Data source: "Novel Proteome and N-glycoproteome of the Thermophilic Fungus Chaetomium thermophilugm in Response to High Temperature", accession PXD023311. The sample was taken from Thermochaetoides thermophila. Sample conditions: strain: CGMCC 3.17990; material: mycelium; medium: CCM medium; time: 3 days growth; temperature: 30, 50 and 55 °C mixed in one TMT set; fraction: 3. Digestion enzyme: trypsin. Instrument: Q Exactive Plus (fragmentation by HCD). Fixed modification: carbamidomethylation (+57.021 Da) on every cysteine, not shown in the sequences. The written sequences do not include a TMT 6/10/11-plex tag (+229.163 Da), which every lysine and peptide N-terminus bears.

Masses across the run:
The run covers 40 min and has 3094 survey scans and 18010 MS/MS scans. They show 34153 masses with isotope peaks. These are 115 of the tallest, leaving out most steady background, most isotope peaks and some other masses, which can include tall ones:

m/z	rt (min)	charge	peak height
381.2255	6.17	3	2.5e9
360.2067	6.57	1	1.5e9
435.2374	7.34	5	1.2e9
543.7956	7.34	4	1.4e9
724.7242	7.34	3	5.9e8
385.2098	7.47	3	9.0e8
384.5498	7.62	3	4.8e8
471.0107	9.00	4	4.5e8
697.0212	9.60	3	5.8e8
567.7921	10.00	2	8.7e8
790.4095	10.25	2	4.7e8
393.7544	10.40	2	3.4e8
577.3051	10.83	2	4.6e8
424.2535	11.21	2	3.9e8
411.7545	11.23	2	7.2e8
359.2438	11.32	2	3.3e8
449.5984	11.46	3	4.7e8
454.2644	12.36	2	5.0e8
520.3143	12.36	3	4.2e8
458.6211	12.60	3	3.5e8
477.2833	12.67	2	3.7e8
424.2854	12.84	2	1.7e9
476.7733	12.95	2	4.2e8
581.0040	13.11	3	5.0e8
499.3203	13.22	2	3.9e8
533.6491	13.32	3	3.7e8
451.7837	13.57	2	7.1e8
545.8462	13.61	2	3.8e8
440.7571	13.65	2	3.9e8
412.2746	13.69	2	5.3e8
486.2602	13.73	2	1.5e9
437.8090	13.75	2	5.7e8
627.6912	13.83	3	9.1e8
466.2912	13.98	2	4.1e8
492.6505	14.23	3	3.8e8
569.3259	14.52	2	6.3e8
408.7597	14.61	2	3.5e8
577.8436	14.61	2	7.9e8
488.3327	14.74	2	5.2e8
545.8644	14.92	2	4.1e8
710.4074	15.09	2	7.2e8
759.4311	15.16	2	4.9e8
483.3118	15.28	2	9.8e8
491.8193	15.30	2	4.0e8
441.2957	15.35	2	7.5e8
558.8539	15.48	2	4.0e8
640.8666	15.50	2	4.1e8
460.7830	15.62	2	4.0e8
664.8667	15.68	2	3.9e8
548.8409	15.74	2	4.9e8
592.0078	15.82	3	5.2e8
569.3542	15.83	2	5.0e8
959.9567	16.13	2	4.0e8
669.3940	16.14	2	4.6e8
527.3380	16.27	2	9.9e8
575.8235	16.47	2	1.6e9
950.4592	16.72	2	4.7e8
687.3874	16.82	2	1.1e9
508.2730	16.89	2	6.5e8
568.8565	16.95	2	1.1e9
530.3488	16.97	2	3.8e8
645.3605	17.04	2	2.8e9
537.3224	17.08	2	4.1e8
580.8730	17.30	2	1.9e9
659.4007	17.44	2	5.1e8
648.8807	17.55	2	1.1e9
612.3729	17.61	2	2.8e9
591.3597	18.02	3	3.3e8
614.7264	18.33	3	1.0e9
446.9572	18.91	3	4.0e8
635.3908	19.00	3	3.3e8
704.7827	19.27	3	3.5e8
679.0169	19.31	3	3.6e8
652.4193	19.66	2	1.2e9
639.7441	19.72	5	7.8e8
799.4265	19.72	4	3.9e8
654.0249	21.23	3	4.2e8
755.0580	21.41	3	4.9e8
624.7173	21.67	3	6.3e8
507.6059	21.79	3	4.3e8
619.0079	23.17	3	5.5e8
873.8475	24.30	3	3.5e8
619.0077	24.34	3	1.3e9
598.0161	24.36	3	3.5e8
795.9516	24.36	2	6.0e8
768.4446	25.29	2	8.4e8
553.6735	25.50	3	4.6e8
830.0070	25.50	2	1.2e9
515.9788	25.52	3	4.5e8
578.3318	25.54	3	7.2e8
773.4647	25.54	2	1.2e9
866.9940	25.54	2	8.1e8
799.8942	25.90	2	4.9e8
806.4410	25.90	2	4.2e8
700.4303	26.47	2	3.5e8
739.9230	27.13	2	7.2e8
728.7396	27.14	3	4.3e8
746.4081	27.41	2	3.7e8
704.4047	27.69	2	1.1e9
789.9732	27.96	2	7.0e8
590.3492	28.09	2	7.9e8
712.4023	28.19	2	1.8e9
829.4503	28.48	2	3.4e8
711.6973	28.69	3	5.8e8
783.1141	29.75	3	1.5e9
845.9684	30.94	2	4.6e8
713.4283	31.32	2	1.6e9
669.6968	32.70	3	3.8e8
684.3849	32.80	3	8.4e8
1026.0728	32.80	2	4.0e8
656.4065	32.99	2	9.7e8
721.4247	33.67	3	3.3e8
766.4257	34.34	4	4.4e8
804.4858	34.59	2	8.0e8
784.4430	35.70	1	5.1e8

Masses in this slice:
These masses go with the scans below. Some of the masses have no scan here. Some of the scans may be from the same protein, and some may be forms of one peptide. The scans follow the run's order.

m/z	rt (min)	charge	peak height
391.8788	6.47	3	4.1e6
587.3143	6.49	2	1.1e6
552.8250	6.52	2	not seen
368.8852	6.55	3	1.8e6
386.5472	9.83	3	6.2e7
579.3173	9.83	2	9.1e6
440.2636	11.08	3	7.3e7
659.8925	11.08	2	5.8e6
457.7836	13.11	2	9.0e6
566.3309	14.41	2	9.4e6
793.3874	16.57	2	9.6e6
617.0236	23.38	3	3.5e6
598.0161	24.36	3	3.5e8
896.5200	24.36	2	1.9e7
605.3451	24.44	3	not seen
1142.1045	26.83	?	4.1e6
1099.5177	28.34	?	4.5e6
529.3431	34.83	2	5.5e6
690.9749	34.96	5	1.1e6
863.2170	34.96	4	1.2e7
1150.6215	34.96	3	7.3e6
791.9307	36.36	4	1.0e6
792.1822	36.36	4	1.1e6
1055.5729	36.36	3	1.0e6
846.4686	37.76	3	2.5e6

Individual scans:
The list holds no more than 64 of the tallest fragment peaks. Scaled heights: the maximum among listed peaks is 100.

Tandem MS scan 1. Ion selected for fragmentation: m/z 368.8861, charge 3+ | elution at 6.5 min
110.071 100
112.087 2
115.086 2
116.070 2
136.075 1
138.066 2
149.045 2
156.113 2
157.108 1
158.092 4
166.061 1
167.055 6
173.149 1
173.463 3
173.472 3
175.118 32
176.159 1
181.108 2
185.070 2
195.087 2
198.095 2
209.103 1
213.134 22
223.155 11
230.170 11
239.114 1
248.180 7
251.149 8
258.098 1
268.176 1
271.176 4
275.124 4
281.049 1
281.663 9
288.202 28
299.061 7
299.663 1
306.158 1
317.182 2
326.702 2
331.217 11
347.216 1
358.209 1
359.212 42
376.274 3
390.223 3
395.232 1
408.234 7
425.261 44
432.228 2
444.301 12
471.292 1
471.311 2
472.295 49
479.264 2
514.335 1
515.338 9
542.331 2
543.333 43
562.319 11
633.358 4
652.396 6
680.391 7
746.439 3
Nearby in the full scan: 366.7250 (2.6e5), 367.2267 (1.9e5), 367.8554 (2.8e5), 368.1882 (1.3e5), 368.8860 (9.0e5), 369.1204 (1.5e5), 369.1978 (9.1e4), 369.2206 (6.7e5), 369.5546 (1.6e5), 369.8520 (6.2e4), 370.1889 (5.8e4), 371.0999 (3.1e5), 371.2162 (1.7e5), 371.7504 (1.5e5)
Marked peaks:
  175.118 y1 +R
  288.202 y2 +I
  425.261 y3 +H
  213.134 y3++
  562.319 y4 +H
  281.663 y4++
  633.358 y5 +A
  317.182 y5++
  746.439 y6 +L
  359.212 b1 +E
  472.295 b2 +L
  543.333 b3 +A
  680.391 b4 +H
  157.108 y1-H2O
  158.092 y1-NH3
  271.176 y2-NH3
  408.234 y3-NH3
  331.217 a1
  444.301 a2
  515.338 a3
  652.396 a4
  181.108 int(AH-CO)
  209.103 int(AH)
  223.155 int(HI-CO)
  251.149 int(HI)
  275.124 int(HH)
  110.071 immonium H
  112.087 immonium R-NH3
  230.170 whole tag
Leading candidate: ELAHHIR
Certainty: 99%
Source protein: Oxidoreductase-like protein (CTHT_0050220, G0SBG8, Chaetomium thermophilum)

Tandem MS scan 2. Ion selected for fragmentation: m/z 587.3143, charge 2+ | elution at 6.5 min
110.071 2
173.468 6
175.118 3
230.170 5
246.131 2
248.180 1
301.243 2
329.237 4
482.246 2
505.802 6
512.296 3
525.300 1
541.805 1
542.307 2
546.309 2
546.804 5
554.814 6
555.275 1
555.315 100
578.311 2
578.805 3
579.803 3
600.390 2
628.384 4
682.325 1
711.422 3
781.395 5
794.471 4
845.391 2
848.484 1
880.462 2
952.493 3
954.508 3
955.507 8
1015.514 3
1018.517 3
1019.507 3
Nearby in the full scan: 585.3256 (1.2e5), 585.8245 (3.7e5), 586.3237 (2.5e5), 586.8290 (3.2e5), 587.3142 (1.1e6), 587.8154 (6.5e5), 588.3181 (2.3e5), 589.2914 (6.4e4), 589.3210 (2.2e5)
Marked peaks:
  175.118 y1 +R
  845.391 y7
  329.237 b1 +V
  628.384 b4 +VAE
  482.246 y4-CH4SO
  682.325 y6-CH4SO
  781.395 y7-CH4SO
  711.422 b5-CH4SO
  848.484 b6-CH4SO
  301.243 a1
  600.390 a4
  555.315 p-CH4SO++
  578.311 p-H2O++
  578.805 p-NH3++
  110.071 immonium H
  230.170 whole tag
Leading candidate: VVAEM[Oxidation]HSR
Certainty: 90%
Source protein: Mitochondrial import inner membrane translocase subunit (CTHT_0073580, G0SHW2, Chaetomium thermophilum)

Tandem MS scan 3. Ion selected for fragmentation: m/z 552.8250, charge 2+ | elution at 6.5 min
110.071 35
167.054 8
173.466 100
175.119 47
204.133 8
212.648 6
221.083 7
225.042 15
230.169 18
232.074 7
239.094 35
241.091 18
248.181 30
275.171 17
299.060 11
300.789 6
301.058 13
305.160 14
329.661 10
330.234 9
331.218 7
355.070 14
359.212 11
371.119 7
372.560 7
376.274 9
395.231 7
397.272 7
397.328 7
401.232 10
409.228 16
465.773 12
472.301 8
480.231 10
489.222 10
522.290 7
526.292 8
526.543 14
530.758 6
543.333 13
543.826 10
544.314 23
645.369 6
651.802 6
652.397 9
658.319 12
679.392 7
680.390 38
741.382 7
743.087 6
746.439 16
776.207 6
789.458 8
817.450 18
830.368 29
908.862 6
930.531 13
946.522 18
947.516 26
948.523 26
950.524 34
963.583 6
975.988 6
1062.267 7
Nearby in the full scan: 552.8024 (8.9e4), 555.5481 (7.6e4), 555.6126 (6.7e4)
The same neutral mass as scan 1, at another charge and at about the same time. Recurring here: that scan's b1, b2, b3, b4, y1 and y6.
Marked peaks:
  175.119 y1 +R
  746.439 y6
  359.212 b1 +E
  472.301 b2 +L
  543.333 b3 +A
  680.390 b4 +H
  817.450 b5 +H
  409.228 b5++
  930.531 b6 +I
  465.773 b6++
  331.218 a1
  652.397 a4
  789.458 a5
  543.826 p-H2O++
  544.314 p-NH3++
  110.071 immonium H
  230.169 whole tag
Leading candidate: ELAHHIR
Certainty: 95%
Source protein: Oxidoreductase-like protein (CTHT_0050220, G0SBG8, Chaetomium thermophilum)

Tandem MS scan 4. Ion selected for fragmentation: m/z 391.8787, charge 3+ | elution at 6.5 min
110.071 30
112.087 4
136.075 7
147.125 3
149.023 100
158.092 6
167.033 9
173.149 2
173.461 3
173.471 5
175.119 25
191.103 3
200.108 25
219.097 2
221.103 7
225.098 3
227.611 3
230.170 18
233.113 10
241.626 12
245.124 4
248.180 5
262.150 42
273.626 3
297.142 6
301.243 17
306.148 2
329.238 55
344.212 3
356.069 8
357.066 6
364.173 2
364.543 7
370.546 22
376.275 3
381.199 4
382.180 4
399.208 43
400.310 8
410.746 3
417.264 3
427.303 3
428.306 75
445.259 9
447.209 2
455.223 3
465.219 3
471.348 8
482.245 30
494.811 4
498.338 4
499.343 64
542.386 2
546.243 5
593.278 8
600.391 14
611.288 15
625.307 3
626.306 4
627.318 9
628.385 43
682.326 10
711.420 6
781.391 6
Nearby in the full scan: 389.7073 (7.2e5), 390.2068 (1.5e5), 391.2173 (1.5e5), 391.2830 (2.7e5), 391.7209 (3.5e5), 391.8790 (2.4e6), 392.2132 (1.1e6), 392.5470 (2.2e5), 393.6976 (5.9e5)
Same neutral mass as scan 2, in a different charge state and at about the same time. Shared peaks include scan 2's b1, b4 and y1.
Marked peaks:
  175.119 y1 +R
  262.150 y2 +S
  399.208 y3 +H
  200.108 y3++
  546.243 y4 +M[Oxidation]
  273.626 y4++
  329.238 b1 +V
  428.306 b2 +V
  499.343 b3 +A
  628.385 b4 +E
  158.092 y1-NH3
  245.124 y2-NH3
  381.199 y3-H2O
  382.180 y3-NH3
  191.103 y3-H2O++
  482.245 y4-CH4SO
  241.626 y4-CH4SO++
  611.288 y5-CH4SO
  682.326 y6-CH4SO
  781.391 y7-CH4SO
  711.420 b5-CH4SO
  301.243 a1
  400.310 a2
  471.348 a3
  600.391 a4
  370.546 p-CH4SO+++
  225.098 int(HS)
  110.071 immonium H
  112.087 immonium R-NH3
  230.170 whole tag
Leading candidate: VVAEM[Oxidation]HSR
Certainty: 99%
Source protein: Mitochondrial import inner membrane translocase subunit (CTHT_0073580, G0SHW2, Chaetomium thermophilum)

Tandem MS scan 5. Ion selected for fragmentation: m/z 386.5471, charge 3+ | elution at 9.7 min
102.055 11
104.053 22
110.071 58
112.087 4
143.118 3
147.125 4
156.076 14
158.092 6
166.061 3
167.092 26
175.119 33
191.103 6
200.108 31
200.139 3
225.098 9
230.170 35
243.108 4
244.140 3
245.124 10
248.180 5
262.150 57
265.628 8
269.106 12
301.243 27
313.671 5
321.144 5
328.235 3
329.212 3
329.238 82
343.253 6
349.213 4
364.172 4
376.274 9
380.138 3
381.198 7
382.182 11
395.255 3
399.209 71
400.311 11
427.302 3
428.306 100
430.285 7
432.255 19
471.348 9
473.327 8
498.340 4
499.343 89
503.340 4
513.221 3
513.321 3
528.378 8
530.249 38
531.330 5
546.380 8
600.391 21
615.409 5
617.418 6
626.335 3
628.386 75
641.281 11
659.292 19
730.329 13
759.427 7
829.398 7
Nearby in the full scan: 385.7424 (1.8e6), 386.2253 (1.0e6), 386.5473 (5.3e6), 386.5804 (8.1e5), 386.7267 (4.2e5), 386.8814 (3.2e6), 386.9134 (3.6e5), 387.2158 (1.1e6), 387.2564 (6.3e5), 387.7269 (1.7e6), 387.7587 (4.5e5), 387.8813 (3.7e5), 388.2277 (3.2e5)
Relative to scan 2, the neutral mass is about 15.99 Da lighter. Shared peaks include scan 2's b1, b4 and y1. Moved by the same mass: scan 2's y7 to 829.398.
Marked peaks:
  175.119 y1 +R
  262.150 y2 +S
  399.209 y3 +H
  200.108 y3++
  530.249 y4 +M
  265.628 y4++
  659.292 y5 +E
  730.329 y6 +A
  829.398 y7 +V
  329.238 b1 +V
  428.306 b2 +V
  499.343 b3 +A
  628.386 b4 +E
  759.427 b5 +M
  158.092 y1-NH3
  244.140 y2-H2O
  245.124 y2-NH3
  381.198 y3-H2O
  382.182 y3-NH3
  191.103 y3-H2O++
  513.221 y4-NH3
  641.281 y5-H2O
  321.144 y5-H2O++
  301.243 a1
  400.311 a2
  471.348 a3
  600.391 a4
  225.098 int(HS)
  269.106 int(MH)
  102.055 immonium E
  104.053 immonium M
  110.071 immonium H
  112.087 immonium R-NH3
  230.170 whole tag
Leading candidate: VVAEMHSR
Certainty: 99%
Source protein: Mitochondrial import inner membrane translocase subunit (CTHT_0073580, G0SHW2, Chaetomium thermophilum)

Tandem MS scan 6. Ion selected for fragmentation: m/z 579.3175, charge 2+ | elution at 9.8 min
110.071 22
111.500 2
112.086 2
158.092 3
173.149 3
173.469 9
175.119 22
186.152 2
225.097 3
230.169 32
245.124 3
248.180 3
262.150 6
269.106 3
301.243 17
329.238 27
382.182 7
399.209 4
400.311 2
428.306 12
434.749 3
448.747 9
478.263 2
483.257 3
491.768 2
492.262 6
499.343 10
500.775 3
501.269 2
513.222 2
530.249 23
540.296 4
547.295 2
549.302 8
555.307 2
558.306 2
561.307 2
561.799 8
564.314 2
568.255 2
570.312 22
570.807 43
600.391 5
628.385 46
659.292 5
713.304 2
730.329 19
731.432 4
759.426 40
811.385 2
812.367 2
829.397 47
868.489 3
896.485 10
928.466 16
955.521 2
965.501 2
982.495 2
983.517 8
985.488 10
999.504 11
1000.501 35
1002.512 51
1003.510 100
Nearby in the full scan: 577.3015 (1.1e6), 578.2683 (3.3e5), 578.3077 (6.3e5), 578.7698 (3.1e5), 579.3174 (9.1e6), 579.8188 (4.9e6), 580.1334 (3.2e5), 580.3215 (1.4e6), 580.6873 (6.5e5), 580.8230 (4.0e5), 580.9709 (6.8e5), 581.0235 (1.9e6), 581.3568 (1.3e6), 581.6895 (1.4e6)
The same neutral mass as scan 5, in a different charge state and at about the same time. The peaks in common include that scan's b5, y1, y2, y3, y4, y5, y6 and y7.
Marked peaks:
  175.119 y1 +R
  262.150 y2 +S
  399.209 y3 +H
  530.249 y4 +M
  659.292 y5 +E
  730.329 y6 +A
  829.397 y7 +V
  329.238 b1 +V
  428.306 b2 +V
  499.343 b3 +A
  628.385 b4 +E
  759.426 b5 +M
  896.485 b6 +H
  448.747 b6++
  983.517 b7 +S
  492.262 b7++
  158.092 y1-NH3
  245.124 y2-NH3
  382.182 y3-NH3
  513.222 y4-NH3
  713.304 y6-NH3
  811.385 y7-H2O
  812.367 y7-NH3
  965.501 b7-H2O
  483.257 b7-H2O++
  301.243 a1
  400.311 a2
  600.391 a4
  731.432 a5
  868.489 a6
  955.521 a7
  570.312 p-H2O++
  570.807 p-NH3++
  225.097 int(HS)
  269.106 int(MH)
  110.071 immonium H
  112.086 immonium R-NH3
  230.169 whole tag
Leading candidate: VVAEMHSR
Certainty: 99%
Source protein: Mitochondrial import inner membrane translocase subunit (CTHT_0073580, G0SHW2, Chaetomium thermophilum)

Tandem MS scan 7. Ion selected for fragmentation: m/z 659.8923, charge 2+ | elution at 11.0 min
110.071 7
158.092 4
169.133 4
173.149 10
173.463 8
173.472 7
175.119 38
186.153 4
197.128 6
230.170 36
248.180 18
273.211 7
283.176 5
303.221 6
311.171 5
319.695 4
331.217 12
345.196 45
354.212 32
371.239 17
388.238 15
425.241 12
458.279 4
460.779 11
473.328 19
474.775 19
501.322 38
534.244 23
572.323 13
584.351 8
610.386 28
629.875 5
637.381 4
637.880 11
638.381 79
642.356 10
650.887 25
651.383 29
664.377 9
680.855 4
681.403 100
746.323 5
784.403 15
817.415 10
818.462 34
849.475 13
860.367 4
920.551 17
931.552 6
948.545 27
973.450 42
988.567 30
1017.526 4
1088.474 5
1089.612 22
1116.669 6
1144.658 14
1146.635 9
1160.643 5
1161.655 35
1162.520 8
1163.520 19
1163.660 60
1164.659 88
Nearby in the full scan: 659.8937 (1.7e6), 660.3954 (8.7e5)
Marked peaks:
  175.119 y1 +R
  371.239 y3 +PV
  584.351 y6 +GGV
  681.403 y7 +P
  818.462 y8 +H
  931.552 y9 +L
  988.567 y10 +G
  331.217 b1 +T
  388.238 b2 +G
  501.322 b3 +L
  638.381 b4 +H
  849.475 b7 +PGG
  425.241 b7++
  948.545 b8 +V
  474.775 b8++
  1144.658 b10 +PV
  158.092 y1-NH3
  354.212 y3-NH3
  664.377 y7-NH3
  303.221 a1
  473.328 a3
  610.386 a4
  920.551 a8
  1116.669 a10
  650.887 p-H2O++
  651.383 p-NH3++
  169.133 int(VP-CO)
  197.128 int(VP)
  311.171 int(PGGV)
  110.071 immonium H
  230.170 whole tag
Leading candidate: TGLHPGGVPVR
Certainty: 99%
Source protein: Phosphoenolpyruvate carboxykinase (ATP) (CTHT_0044390, G0S935, Chaetomium thermophilum)

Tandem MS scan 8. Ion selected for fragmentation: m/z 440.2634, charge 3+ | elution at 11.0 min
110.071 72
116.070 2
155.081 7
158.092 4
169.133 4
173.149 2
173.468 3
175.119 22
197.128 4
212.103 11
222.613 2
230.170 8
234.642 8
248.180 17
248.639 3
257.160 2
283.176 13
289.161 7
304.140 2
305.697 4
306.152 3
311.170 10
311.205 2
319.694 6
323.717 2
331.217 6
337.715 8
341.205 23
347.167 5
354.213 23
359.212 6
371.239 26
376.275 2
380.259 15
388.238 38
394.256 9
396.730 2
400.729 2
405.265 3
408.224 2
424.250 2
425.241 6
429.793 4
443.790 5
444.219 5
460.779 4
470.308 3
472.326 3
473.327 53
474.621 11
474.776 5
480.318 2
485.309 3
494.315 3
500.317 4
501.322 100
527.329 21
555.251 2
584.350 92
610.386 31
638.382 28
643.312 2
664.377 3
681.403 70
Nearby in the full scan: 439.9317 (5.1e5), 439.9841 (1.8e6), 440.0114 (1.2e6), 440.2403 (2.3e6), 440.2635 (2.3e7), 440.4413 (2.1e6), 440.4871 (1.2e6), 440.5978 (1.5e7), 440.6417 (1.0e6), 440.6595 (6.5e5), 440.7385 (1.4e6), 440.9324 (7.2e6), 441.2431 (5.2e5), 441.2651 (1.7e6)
Same neutral mass as scan 7, at another charge and at about the same time. The peaks in common include that scan's b3, b4, b7++, b8++, y1, y3, y6 and y7.
Marked peaks:
  175.119 y1 +R
  371.239 y3 +PV
  470.308 y4 +V
  527.329 y5 +G
  584.350 y6 +G
  681.403 y7 +P
  341.205 y7++
  331.217 b1 +T
  388.238 b2 +G
  501.322 b3 +L
  638.382 b4 +H
  319.694 b4++
  396.730 b6++ +PG
  425.241 b7++ +G
  474.776 b8++ +V
  158.092 y1-NH3
  257.160 y2-NH3
  354.213 y3-NH3
  664.377 y7-NH3
  359.212 b5-H2O++
  473.327 a3
  610.386 a4
  155.081 int(PG)
  169.133 int(VP-CO)
  197.128 int(VP)
  212.103 int(PGG)
  311.170 int(PGGV)
  408.224 int(PGGVP)
  110.071 immonium H
  230.170 whole tag
Leading candidate: TGLHPGGVPVR
Certainty: 99%
Source protein: Phosphoenolpyruvate carboxykinase (ATP) (CTHT_0044390, G0S935, Chaetomium thermophilum)

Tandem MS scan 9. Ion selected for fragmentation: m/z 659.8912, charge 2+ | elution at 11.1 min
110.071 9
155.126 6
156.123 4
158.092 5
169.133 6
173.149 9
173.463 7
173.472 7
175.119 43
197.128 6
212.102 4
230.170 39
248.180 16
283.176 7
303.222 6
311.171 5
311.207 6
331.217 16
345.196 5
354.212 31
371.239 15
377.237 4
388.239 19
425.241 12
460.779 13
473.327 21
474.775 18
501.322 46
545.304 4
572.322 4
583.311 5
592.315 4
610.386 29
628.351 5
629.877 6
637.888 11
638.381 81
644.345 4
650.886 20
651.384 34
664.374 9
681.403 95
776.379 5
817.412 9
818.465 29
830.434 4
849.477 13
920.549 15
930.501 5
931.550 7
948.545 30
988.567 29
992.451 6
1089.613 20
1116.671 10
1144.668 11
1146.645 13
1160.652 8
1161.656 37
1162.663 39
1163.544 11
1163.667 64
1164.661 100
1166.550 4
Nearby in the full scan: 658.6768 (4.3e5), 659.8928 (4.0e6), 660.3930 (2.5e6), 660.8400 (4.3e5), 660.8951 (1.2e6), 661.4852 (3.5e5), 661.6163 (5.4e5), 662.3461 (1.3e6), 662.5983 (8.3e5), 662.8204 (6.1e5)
Same neutral mass as scan 8, at another charge and at about the same time. The peaks in common include scan 8's b2, b3, b4, b7++, b8++, y1, y3 and y7.
Marked peaks:
  175.119 y1 +R
  371.239 y3 +PV
  681.403 y7
  818.465 y8 +H
  931.550 y9 +L
  988.567 y10 +G
  331.217 b1 +T
  388.239 b2 +G
  501.322 b3 +L
  638.381 b4 +H
  849.477 b7 +PGG
  425.241 b7++
  948.545 b8 +V
  474.775 b8++
  1144.668 b10 +PV
  158.092 y1-NH3
  354.212 y3-NH3
  664.374 y7-NH3
  303.222 a1
  473.327 a3
  610.386 a4
  920.549 a8
  1116.671 a10
  650.886 p-H2O++
  651.384 p-NH3++
  169.133 int(VP-CO)
  197.128 int(VP)
  212.102 int(PGG)
  311.171 int(PGGV)
  110.071 immonium H
  230.170 whole tag
Leading candidate: TGLHPGGVPVR
Certainty: 99%
Source protein: Phosphoenolpyruvate carboxykinase (ATP) (CTHT_0044390, G0S935, Chaetomium thermophilum)

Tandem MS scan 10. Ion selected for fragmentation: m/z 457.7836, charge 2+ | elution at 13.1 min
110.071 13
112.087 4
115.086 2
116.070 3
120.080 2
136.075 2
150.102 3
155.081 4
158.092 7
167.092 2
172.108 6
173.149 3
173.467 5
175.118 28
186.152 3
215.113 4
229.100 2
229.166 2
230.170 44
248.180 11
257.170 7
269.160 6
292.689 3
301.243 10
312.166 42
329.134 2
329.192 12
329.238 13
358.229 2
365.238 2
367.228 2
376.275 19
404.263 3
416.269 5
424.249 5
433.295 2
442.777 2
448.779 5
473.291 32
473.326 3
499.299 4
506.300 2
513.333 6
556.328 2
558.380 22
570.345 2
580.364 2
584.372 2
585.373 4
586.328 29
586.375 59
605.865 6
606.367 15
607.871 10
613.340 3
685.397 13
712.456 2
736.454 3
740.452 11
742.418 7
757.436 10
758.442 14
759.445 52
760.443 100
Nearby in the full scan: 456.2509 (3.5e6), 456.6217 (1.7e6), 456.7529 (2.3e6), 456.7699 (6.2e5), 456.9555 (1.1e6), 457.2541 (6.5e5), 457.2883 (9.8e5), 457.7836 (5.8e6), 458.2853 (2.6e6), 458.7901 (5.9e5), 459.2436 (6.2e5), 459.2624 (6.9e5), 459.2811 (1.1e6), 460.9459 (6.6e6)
Marked peaks:
  175.118 y1 +R
  329.192 y3 +PG
  499.299 y5 +GL
  586.328 y6 +S
  329.238 b1 +V
  416.269 b2 +S
  473.291 b3 +G
  586.375 b4 +L
  740.452 b6 +PG
  158.092 y1-NH3
  215.113 y2-NH3
  312.166 y3-NH3
  301.243 a1
  558.380 a4
  712.456 a6
  448.779 p-H2O++
  112.087 immonium R-NH3
  230.170 whole tag
Leading candidate: VSGLPGR
Certainty: 98%
Source protein: Peptidase M20 domain-containing protein 2 (CTHT_0068640, G0SH44, Chaetomium thermophilum)

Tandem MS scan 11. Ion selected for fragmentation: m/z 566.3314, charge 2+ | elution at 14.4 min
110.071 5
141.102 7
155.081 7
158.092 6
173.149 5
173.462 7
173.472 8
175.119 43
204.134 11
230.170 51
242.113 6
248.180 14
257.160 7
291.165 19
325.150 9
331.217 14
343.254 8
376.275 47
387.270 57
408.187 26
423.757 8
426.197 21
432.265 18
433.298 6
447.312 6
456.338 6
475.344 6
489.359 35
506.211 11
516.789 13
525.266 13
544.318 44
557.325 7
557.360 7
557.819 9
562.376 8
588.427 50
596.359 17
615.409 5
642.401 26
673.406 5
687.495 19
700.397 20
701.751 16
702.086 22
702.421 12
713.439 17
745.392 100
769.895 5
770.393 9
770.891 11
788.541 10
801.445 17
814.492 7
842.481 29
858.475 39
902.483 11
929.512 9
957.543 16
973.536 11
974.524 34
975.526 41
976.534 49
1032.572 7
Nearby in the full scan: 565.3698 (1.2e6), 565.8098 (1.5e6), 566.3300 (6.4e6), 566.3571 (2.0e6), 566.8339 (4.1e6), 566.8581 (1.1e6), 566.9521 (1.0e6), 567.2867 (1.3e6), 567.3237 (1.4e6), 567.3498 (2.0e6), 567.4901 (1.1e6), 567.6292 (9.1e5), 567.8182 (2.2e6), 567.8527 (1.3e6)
Marked peaks:
  175.119 y1 +R
  387.270 y3 +LV
  700.397 y6 +PTD
  801.445 y7 +T
  331.217 b1 +T
  432.265 b2 +T
  745.392 b5 +PTD
  858.475 b6 +L
  957.543 b7 +V
  158.092 y1-NH3
  257.160 y2-NH3
  557.325 p-H2O++
  557.819 p-NH3++
  230.170 whole tag
Leading candidate: TTPTDLVR
Certainty: 95%
Source protein: Mitochondrial division protein 1 (CTHT_0034530, G0S6D5, Chaetomium thermophilum)

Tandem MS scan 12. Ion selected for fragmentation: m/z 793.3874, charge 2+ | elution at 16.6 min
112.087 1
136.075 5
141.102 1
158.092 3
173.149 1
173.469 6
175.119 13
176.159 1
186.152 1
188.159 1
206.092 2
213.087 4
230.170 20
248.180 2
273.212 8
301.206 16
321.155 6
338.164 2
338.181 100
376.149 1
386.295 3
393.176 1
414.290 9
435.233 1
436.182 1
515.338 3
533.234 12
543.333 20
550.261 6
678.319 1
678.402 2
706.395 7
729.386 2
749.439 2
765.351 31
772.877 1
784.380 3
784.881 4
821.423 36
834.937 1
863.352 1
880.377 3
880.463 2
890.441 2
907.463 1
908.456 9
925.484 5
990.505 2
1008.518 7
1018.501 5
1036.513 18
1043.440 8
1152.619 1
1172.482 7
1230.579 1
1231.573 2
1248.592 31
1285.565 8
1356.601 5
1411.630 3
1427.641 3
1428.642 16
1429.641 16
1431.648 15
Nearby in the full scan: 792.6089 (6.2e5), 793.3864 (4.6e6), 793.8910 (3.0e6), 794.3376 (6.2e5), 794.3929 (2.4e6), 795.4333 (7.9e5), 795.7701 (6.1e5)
Marked peaks:
  175.119 y1 +R
  338.181 y2 +Y
  550.261 y4 +PD
  678.319 y5 +Q
  765.351 y6 +S
  880.377 y7 +N[Deamidated]
  1043.440 y8 +Y
  1172.482 y9 +E
  1285.565 y10 +L
  301.206 b1 +A
  414.290 b2 +L
  543.333 b3 +E
  706.395 b4 +Y
  821.423 b5 +N[Deamidated]
  908.456 b6 +S
  1036.513 b7 +Q
  1248.592 b9 +PD
  158.092 y1-NH3
  321.155 y2-NH3
  436.182 y3-NH3
  533.234 y4-NH3
  863.352 y7-NH3
  890.441 b6-H2O
  1018.501 b7-H2O
  1230.579 b9-H2O
  1231.573 b9-NH3
  273.212 a1
  386.295 a2
  515.338 a3
  678.402 a4
  880.463 a6
  1008.518 a7
  784.380 p-H2O++
  213.087 int(PD)
  376.149 int(PDY)
  112.087 immonium R-NH3
  136.075 immonium Y
  230.170 whole tag
  784.881 p-H2O++ isotope
Leading candidate: ALEYN[Deamidated]SQPDYR
Certainty: 99%
Source protein: Ketol-acid reductoisomerase, mitochondrial (CTHT_0051680, G0SDG3, Chaetomium thermophilum)

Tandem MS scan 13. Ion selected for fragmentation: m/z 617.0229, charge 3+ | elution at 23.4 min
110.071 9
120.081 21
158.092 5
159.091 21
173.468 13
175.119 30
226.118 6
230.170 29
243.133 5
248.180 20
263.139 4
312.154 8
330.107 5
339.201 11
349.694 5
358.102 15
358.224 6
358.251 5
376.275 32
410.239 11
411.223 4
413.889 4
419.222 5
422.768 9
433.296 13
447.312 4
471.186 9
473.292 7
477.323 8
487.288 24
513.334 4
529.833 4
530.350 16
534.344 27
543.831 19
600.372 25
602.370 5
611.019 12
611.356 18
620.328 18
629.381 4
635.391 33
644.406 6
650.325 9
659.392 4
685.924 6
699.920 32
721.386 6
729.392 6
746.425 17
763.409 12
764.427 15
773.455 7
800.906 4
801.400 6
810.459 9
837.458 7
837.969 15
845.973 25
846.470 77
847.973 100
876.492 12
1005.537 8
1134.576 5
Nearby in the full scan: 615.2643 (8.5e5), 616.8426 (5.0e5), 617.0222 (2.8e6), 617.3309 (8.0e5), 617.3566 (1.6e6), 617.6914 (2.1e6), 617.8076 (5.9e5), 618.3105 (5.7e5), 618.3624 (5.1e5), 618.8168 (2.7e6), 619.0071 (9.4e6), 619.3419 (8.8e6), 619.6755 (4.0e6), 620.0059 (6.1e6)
Marked peaks:
  175.119 y1 +R
  226.118 y3++ +FE
  650.325 y5 +AQ
  763.409 y6 +L
  876.492 y7 +I
  1005.537 y8 +E
  1134.576 y9 +E
  746.425 y10++ +K
  358.224 b1 +Q
  422.768 b3++ +KE
  487.288 b4++ +E
  543.831 b5++ +I
  600.372 b6++ +L
  699.920 b8++ +AQ
  773.455 b9++ +F
  837.969 b10++ +E
  158.092 y1-NH3
  611.019 p-H2O+++
  120.081 immonium F
  230.170 whole tag
  611.356 p-H2O+++ isotope
Leading candidate: QKEEILAQFER
Certainty: 99%
Source protein: SWI5-dependent HO expression protein 3 (CTHT_0073240, G0SHS9, Chaetomium thermophilum)

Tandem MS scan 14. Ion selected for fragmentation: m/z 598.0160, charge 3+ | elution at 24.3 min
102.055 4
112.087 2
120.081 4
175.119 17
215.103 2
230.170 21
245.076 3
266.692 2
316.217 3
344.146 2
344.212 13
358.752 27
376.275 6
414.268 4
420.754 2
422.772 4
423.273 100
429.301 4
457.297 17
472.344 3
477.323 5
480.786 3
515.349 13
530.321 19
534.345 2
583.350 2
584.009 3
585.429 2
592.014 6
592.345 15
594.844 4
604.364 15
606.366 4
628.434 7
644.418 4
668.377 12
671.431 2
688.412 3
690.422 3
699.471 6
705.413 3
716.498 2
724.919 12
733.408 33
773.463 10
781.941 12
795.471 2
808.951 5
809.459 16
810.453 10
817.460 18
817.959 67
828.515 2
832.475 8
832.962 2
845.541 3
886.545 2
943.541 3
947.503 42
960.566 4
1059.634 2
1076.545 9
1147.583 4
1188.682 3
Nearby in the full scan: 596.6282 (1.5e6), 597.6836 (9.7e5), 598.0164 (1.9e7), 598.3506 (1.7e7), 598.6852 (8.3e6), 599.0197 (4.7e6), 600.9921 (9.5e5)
Marked peaks:
  175.119 y1 +R
  266.692 y2++ +K
  716.498 y4 +AI
  358.752 y4++
  845.541 y5 +E
  423.273 y5++
  960.566 y6 +D
  480.786 y6++
  1059.634 y7 +V
  530.321 y7++
  1188.682 y8 +E
  594.844 y8++
  668.377 y9++ +F
  724.919 y10++ +L
  344.212 b1 +N
  457.297 b2 +L
  604.364 b3 +F
  733.408 b4 +E
  832.475 b5 +V
  947.503 b6 +D
  1076.545 b7 +E
  1147.583 b8 +A
  809.459 b10++ +IK
  515.349 y2-NH3
  628.434 y3-NH3
  699.471 y4-NH3
  828.515 y5-NH3
  414.268 y5-H2O++
  943.541 y6-NH3
  316.217 a1
  429.301 a2
  705.413 a4
  592.014 p-H2O+++
  592.345 p-NH3+++
  215.103 int(VD)
  245.076 int(DE)
  344.146 int(EVD)
  671.431 int(EAIK)
  102.055 immonium E
  112.087 immonium R-NH3
  120.081 immonium F
  230.170 whole tag
Leading candidate: NLFEVDEAIKR
Certainty: 99%
Source protein: Ketol-acid reductoisomerase, mitochondrial (CTHT_0051680, G0SDG3, Chaetomium thermophilum)

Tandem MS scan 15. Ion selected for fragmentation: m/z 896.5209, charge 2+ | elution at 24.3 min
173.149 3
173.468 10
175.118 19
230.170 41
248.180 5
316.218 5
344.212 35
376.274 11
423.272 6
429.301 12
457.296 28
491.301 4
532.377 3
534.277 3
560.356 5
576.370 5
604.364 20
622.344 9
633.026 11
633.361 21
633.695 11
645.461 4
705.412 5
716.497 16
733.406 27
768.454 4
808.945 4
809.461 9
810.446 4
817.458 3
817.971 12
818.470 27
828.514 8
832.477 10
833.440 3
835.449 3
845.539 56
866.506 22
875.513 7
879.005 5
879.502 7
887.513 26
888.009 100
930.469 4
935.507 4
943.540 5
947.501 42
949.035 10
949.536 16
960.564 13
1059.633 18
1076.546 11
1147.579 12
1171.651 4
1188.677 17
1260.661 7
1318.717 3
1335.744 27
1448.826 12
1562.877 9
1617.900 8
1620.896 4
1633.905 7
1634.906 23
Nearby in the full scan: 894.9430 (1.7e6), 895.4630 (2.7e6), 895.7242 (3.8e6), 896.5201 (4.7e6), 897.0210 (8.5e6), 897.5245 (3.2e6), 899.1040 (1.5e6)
Same neutral mass as scan 14, at another charge and at about the same time. The peaks in common include that scan's b10++, y1, y4, y5, y5++, y6, y7 and y8.
Marked peaks:
  175.118 y1 +R
  532.377 y2 +K
  645.461 y3 +I
  716.497 y4 +A
  845.539 y5 +E
  423.272 y5++
  960.564 y6 +D
  1059.633 y7 +V
  1188.677 y8 +E
  1335.744 y9 +F
  1448.826 y10 +L
  344.212 b1 +N
  457.296 b2 +L
  604.364 b3 +F
  733.406 b4 +E
  832.477 b5 +V
  947.501 b6 +D
  1076.546 b7 +E
  1147.579 b8 +A
  1260.661 b9 +I
  809.461 b10++ +K
  828.514 y5-NH3
  943.540 y6-NH3
  1171.651 y8-NH3
  1318.717 y9-NH3
  930.469 b6-NH3
  316.218 a1
  429.301 a2
  576.370 a3
  705.412 a4
  887.513 p-H2O++
  888.009 p-NH3++
  230.170 whole tag
Leading candidate: NLFEVDEAIKR
Certainty: 99%
Source protein: Ketol-acid reductoisomerase, mitochondrial (CTHT_0051680, G0SDG3, Chaetomium thermophilum)

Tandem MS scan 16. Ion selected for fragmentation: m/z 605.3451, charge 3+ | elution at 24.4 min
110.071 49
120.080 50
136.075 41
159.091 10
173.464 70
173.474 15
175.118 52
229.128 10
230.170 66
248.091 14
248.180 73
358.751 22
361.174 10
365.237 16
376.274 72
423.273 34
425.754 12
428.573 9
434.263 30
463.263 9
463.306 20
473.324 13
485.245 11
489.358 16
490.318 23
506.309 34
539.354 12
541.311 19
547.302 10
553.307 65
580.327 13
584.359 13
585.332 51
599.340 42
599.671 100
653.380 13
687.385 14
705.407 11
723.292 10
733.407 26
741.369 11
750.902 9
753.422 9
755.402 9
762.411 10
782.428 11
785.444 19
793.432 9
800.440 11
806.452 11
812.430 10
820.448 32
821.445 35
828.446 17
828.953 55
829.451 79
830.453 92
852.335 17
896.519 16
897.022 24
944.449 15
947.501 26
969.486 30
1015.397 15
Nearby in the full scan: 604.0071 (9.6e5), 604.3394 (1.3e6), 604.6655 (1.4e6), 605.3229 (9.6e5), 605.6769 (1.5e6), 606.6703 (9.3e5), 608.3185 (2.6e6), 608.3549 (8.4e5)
Marked peaks: -
Leading candidate: unknown

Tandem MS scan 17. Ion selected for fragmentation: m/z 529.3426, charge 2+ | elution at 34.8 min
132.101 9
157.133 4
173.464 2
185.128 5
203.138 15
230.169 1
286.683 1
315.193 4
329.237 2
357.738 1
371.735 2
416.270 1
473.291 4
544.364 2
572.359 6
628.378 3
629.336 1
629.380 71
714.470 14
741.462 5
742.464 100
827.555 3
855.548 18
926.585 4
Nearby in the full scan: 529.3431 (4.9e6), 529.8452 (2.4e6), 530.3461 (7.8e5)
Marked peaks:
  132.101 y1 +L
  203.138 y2 +A
  329.237 b1 +V
  416.270 b2 +S
  473.291 b3 +G
  572.359 b4 +V
  629.380 b5 +G
  742.464 b6 +L
  855.548 b7 +L
  926.585 b8 +A
  185.128 y2-H2O
  544.364 a4
  714.470 a6
  827.555 a7
  230.169 whole tag
Leading candidate: VSGVGLLAL
Certainty: 99%
Source protein: 40S ribosomal protein s23-like protein (CTHT_0005070, G0RY17, Chaetomium thermophilum)

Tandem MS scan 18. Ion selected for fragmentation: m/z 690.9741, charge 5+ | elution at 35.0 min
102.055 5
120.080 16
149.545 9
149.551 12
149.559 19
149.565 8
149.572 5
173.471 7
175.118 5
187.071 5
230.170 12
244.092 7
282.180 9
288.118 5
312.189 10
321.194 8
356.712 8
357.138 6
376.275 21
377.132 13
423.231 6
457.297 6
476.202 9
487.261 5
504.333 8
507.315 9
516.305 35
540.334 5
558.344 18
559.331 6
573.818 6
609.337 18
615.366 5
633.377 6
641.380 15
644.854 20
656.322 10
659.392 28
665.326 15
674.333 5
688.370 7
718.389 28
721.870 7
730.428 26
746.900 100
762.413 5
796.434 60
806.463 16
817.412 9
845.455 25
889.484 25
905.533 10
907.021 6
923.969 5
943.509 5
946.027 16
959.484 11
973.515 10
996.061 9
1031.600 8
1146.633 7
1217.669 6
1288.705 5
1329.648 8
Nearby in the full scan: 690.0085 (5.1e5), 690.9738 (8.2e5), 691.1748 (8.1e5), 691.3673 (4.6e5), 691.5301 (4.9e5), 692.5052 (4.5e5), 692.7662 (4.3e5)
Marked peaks:
  175.118 y1 +R
  1031.600 y7
  516.305 y7++
  1146.633 y8 +D
  573.818 y8++
  1217.669 y9 +A
  609.337 y9++
  1288.705 y10 +A
  644.854 y10++
  718.389 y11++ +F
  746.900 y12++ +G
  796.434 y13++ +V
  889.484 y15++ +SV
  946.027 y16++ +L
  457.297 b3 +IGG
  558.344 b4 +T
  659.392 b5 +T
  730.428 b6 +A
  845.455 b7 +D
  973.515 b8 +Q
  540.334 b4-H2O
  641.380 b5-H2O
  1329.648 b12-H2O
  187.071 int(AD)
  244.092 int(DQ)
  288.118 int(TAD)
  102.055 immonium E
  120.080 immonium F
  230.170 whole tag
Leading candidate: IGGTTADQSDATIVLSVVGFAADGEALKER isolated at M+1
Certainty: 99%
Source protein: Putative proteasome protein (CTHT_0010260, G0S0J7, Chaetomium thermophilum)

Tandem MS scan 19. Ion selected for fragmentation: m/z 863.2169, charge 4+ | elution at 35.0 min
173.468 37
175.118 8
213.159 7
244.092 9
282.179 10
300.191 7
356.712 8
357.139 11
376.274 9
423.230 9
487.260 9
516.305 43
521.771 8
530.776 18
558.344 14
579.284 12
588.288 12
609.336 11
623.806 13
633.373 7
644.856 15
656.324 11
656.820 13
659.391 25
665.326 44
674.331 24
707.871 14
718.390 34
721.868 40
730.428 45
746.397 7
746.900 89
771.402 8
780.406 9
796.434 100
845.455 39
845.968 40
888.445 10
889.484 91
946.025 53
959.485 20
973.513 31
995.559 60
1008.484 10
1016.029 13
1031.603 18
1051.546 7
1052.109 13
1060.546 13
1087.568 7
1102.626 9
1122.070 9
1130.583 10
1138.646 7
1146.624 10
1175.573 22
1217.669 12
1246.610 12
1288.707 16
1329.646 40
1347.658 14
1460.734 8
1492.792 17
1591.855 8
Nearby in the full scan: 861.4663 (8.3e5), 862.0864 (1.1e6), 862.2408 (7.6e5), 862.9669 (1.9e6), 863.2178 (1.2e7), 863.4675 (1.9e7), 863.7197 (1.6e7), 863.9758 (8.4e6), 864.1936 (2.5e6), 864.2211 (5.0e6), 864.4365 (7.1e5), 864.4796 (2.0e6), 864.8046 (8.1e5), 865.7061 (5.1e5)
Marked peaks:
  175.118 y1 +R
  1031.603 y7
  516.305 y7++
  1146.624 y8 +D
  1217.669 y9 +A
  609.336 y9++
  1288.707 y10 +A
  644.856 y10++
  718.390 y11++ +F
  1492.792 y12 +G
  746.900 y12++
  1591.855 y13 +V
  796.434 y13++
  845.968 y14++ +V
  889.484 y15++ +S
  946.025 y16++ +L
  995.559 y17++ +V
  1052.109 y18++ +I
  1102.626 y19++ +T
  558.344 b4
  659.391 b5 +T
  730.428 b6 +A
  845.455 b7 +D
  973.513 b8 +Q
  1060.546 b9 +S
  1175.573 b10 +D
  1246.610 b11 +A
  1347.658 b12 +T
  1460.734 b13 +I
  1329.646 b12-H2O
  213.159 int(IV)
  244.092 int(DQ)
  282.179 int(VLS-H2O)
  300.191 int(VLS)
Leading candidate: IGGTTADQSDATIVLSVVGFAADGEALKER
Certainty: 99%
Source protein: Putative proteasome protein (CTHT_0010260, G0S0J7, Chaetomium thermophilum)

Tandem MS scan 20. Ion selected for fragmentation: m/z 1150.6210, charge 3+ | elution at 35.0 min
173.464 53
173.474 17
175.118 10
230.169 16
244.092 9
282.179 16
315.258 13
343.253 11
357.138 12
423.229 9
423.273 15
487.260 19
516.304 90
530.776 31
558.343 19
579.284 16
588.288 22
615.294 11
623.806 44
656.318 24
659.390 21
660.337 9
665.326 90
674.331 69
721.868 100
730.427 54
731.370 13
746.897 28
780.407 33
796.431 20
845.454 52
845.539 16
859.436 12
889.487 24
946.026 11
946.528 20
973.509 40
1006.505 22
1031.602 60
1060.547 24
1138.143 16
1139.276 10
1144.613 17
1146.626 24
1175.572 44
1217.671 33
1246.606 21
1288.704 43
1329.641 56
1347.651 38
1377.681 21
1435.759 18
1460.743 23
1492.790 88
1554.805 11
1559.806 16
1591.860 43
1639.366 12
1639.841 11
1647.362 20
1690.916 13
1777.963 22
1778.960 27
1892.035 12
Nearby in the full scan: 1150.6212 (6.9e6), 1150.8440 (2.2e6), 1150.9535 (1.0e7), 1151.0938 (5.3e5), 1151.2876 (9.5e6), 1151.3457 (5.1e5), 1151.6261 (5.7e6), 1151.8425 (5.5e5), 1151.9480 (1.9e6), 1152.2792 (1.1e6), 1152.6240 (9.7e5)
The same neutral mass as scan 19, in a different charge state and at about the same time. The peaks in common include scan 19's y9, y10, y12, y12++, y13, y13++, y15++ and y16++.
Marked peaks:
  175.118 y1 +R
  845.539 y5
  423.273 y5++
  1031.602 y7 +GE
  516.304 y7++
  1146.626 y8 +D
  1217.671 y9 +A
  1288.704 y10 +A
  1435.759 y11 +F
  1492.790 y12 +G
  746.897 y12++
  1591.860 y13 +V
  796.431 y13++
  1690.916 y14 +V
  1777.963 y15 +S
  889.487 y15++
  946.026 y16++ +L
  1138.143 y20++
  343.253 b1 +I
  558.343 b4 +GGT
  659.390 b5 +T
  730.427 b6 +A
  845.454 b7 +D
  973.509 b8 +Q
  1060.547 b9 +S
  1175.572 b10 +D
  1246.606 b11 +A
  1347.651 b12 +T
  1460.743 b13 +I
  1559.806 b14 +V
  1329.641 b12-H2O
  315.258 a1
  1144.613 p-H2O+++
  244.092 int(DQ)
  230.169 whole tag
  946.528 y16++ isotope
  1778.960 y15 isotope
Leading candidate: IGGTTADQSDATIVLSVVGFAADGEALKER
Certainty: 99%
Source protein: Putative proteasome protein (CTHT_0010260, G0S0J7, Chaetomium thermophilum)

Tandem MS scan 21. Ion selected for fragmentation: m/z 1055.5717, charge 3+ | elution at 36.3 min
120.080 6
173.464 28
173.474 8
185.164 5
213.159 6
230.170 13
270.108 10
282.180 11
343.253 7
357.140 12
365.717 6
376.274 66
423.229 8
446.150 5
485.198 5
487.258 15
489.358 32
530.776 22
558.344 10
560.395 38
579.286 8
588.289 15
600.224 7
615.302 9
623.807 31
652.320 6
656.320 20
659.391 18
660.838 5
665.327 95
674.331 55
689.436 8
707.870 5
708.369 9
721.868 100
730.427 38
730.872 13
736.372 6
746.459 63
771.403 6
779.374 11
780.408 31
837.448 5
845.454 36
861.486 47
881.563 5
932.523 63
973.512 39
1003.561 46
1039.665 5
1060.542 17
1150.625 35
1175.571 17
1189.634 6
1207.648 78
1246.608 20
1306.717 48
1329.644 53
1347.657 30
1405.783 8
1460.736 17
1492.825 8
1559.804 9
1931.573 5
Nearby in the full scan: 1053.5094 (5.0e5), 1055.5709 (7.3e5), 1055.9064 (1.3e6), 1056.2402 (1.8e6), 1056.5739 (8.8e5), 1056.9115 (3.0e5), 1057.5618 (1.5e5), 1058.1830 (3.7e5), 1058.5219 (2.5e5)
Against scan 19, this peptide measures about 285.15 Da lighter. Recurring here: that scan's b6, b7, b8, b9, b10, b11, b12 and b13. Moved by the same mass: scan 19's y7 to 746.459 (y5 here), y8 to 861.486 (y6 here), y9 to 932.523 (y7 here), y10 to 1003.561 (y8 here), y12 to 1207.648 (y10 here).
Marked peaks:
  376.274 y1 +K
  489.358 y2 +L
  560.395 y3 +A
  689.436 y4 +E
  746.459 y5 +G
  861.486 y6 +D
  932.523 y7 +A
  1003.561 y8 +A
  1150.625 y9 +F
  1207.648 y10 +G
  1306.717 y11 +V
  1405.783 y12 +V
  1492.825 y13 +S
  343.253 b1 +I
  558.344 b4 +GGT
  659.391 b5 +T
  730.427 b6 +A
  845.454 b7 +D
  973.512 b8 +Q
  1060.542 b9 +S
  1175.571 b10 +D
  1246.608 b11 +A
  1347.657 b12 +T
  1460.736 b13 +I
  1559.804 b14 +V
  1189.634 y10-H2O
  1329.644 b12-H2O
  185.164 int(IV-CO)
  213.159 int(IV)
  446.150 int(DQSD)
  120.080 immonium F
  230.170 whole tag
Leading candidate: IGGTTADQSDATIVLSVVGFAADGEALK
Certainty: 99%
Source protein: Putative proteasome protein (CTHT_0010260, G0S0J7, Chaetomium thermophilum)

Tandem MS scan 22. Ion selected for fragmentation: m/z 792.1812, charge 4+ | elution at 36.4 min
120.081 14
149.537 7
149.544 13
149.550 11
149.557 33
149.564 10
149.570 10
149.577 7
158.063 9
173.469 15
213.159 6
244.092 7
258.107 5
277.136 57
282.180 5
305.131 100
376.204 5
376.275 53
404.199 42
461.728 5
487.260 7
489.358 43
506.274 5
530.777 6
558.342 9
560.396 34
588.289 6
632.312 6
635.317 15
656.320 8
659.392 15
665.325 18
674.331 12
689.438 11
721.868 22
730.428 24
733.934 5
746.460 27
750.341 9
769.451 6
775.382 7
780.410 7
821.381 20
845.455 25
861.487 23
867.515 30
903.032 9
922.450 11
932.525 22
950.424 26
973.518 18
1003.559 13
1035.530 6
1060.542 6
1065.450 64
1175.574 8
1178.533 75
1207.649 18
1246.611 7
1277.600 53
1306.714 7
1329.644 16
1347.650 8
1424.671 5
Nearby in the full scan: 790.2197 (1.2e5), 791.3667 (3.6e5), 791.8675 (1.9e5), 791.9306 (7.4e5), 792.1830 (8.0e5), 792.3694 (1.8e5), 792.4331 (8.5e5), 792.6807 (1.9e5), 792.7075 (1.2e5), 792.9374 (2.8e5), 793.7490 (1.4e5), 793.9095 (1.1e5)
Marked peaks:
  376.275 y1 +K
  489.358 y2 +L
  560.396 y3 +A
  689.438 y4 +E
  746.460 y5 +G
  861.487 y6 +D
  932.525 y7 +A
  1003.559 y8 +A
  1207.649 y10 +GF
  1306.714 y11 +V
  558.342 b4
  659.392 b5 +T
  730.428 b6 +A
  845.455 b7 +D
  973.518 b8 +Q
  1060.542 b9 +S
  1175.574 b10 +D
  1246.611 b11 +A
  1347.650 b12 +T
  1329.644 b12-H2O
  244.092 int(ADG)
  258.107 int(AAD)
  120.081 immonium F
Leading candidate: IGGTTADQSDATIVLSVVGFAADGEALK isolated at M+1
Certainty: 99%
Source protein: Putative proteasome protein (CTHT_0010260, G0S0J7, Chaetomium thermophilum)

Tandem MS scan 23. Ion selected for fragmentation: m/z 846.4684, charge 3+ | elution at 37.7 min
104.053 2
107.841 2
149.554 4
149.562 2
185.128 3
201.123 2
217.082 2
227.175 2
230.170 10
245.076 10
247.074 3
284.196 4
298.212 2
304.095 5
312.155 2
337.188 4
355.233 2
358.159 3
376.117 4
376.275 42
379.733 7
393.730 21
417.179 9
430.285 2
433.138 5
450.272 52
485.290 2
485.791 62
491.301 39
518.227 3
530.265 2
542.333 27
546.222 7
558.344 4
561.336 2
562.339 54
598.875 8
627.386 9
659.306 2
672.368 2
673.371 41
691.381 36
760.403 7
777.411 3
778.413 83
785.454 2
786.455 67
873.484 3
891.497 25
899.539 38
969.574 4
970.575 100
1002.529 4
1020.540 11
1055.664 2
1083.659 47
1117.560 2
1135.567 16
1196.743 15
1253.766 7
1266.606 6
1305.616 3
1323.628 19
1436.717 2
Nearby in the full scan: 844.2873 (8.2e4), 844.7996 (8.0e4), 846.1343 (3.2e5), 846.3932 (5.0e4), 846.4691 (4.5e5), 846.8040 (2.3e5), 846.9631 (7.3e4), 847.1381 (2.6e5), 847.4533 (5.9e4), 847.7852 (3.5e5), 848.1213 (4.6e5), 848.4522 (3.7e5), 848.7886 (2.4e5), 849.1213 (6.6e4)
Marked peaks: -
Leading candidate: no reliable match

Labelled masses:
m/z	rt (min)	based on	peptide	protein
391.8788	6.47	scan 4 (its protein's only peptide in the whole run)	VVAEM[Oxidation]HSR	Mitochondrial import inner membrane translocase subunit (G0SHW2) (rests on one peptide)
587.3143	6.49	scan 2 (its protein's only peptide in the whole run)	VVAEM[Oxidation]HSR	Mitochondrial import inner membrane translocase subunit (G0SHW2) (rests on one peptide)
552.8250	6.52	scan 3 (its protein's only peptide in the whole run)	ELAHHIR	Oxidoreductase-like protein (G0SBG8) (rests on one peptide)
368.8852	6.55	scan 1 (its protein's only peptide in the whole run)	ELAHHIR	Oxidoreductase-like protein (G0SBG8) (rests on one peptide)
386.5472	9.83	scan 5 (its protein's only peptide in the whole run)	VVAEMHSR	Mitochondrial import inner membrane translocase subunit (G0SHW2) (rests on one peptide)
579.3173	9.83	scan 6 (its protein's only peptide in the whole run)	VVAEMHSR	Mitochondrial import inner membrane translocase subunit (G0SHW2) (rests on one peptide)
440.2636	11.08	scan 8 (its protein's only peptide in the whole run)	TGLHPGGVPVR	Phosphoenolpyruvate carboxykinase (ATP) (G0S935) (rests on one peptide)
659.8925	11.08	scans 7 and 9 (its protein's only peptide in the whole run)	TGLHPGGVPVR	Phosphoenolpyruvate carboxykinase (ATP) (G0S935) (rests on one peptide)
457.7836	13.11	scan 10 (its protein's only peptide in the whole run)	VSGLPGR	Peptidase M20 domain-containing protein 2 (G0SH44) (rests on one peptide)
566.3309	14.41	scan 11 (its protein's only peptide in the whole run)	TTPTDLVR	Mitochondrial division protein 1 (G0S6D5) (rests on one peptide)
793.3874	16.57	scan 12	ALEYN[Deamidated]SQPDYR	Ketol-acid reductoisomerase, mitochondrial (G0SDG3)
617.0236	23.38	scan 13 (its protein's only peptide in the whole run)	QKEEILAQFER	SWI5-dependent HO expression protein 3 (G0SHS9) (rests on one peptide)
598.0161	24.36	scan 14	NLFEVDEAIKR	Ketol-acid reductoisomerase, mitochondrial (G0SDG3)
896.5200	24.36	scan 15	NLFEVDEAIKR	Ketol-acid reductoisomerase, mitochondrial (G0SDG3)
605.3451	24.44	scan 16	unknown	-
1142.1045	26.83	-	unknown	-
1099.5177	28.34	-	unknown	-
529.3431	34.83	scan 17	VSGVGLLAL	40S ribosomal protein s23-like protein (G0RY17)
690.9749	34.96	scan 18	IGGTTADQSDATIVLSVVGFAADGEALKER isolated at M+1	Putative proteasome protein (G0S0J7)
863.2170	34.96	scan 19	IGGTTADQSDATIVLSVVGFAADGEALKER	Putative proteasome protein (G0S0J7)
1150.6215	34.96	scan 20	IGGTTADQSDATIVLSVVGFAADGEALKER	Putative proteasome protein (G0S0J7)
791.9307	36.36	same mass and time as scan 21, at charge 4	IGGTTADQSDATIVLSVVGFAADGEALK	Putative proteasome protein (G0S0J7)
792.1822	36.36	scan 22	IGGTTADQSDATIVLSVVGFAADGEALK isolated at M+1	Putative proteasome protein (G0S0J7)
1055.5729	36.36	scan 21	IGGTTADQSDATIVLSVVGFAADGEALK	Putative proteasome protein (G0S0J7)
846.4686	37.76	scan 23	unknown	-

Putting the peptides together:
- Scans 12, 14 and 15: 2 peptides of Ketol-acid reductoisomerase, mitochondrial (CTHT_0051680, G0SDG3, Chaetomium thermophilum). These scans cover residues 136-146 and 364-374 of its 405 residues.
- Scans 18, 19, 20, 21 and 22: 2 peptides of Putative proteasome protein (CTHT_0010260, G0S0J7, Chaetomium thermophilum). These scans cover residues 79-108 of its 265 residues.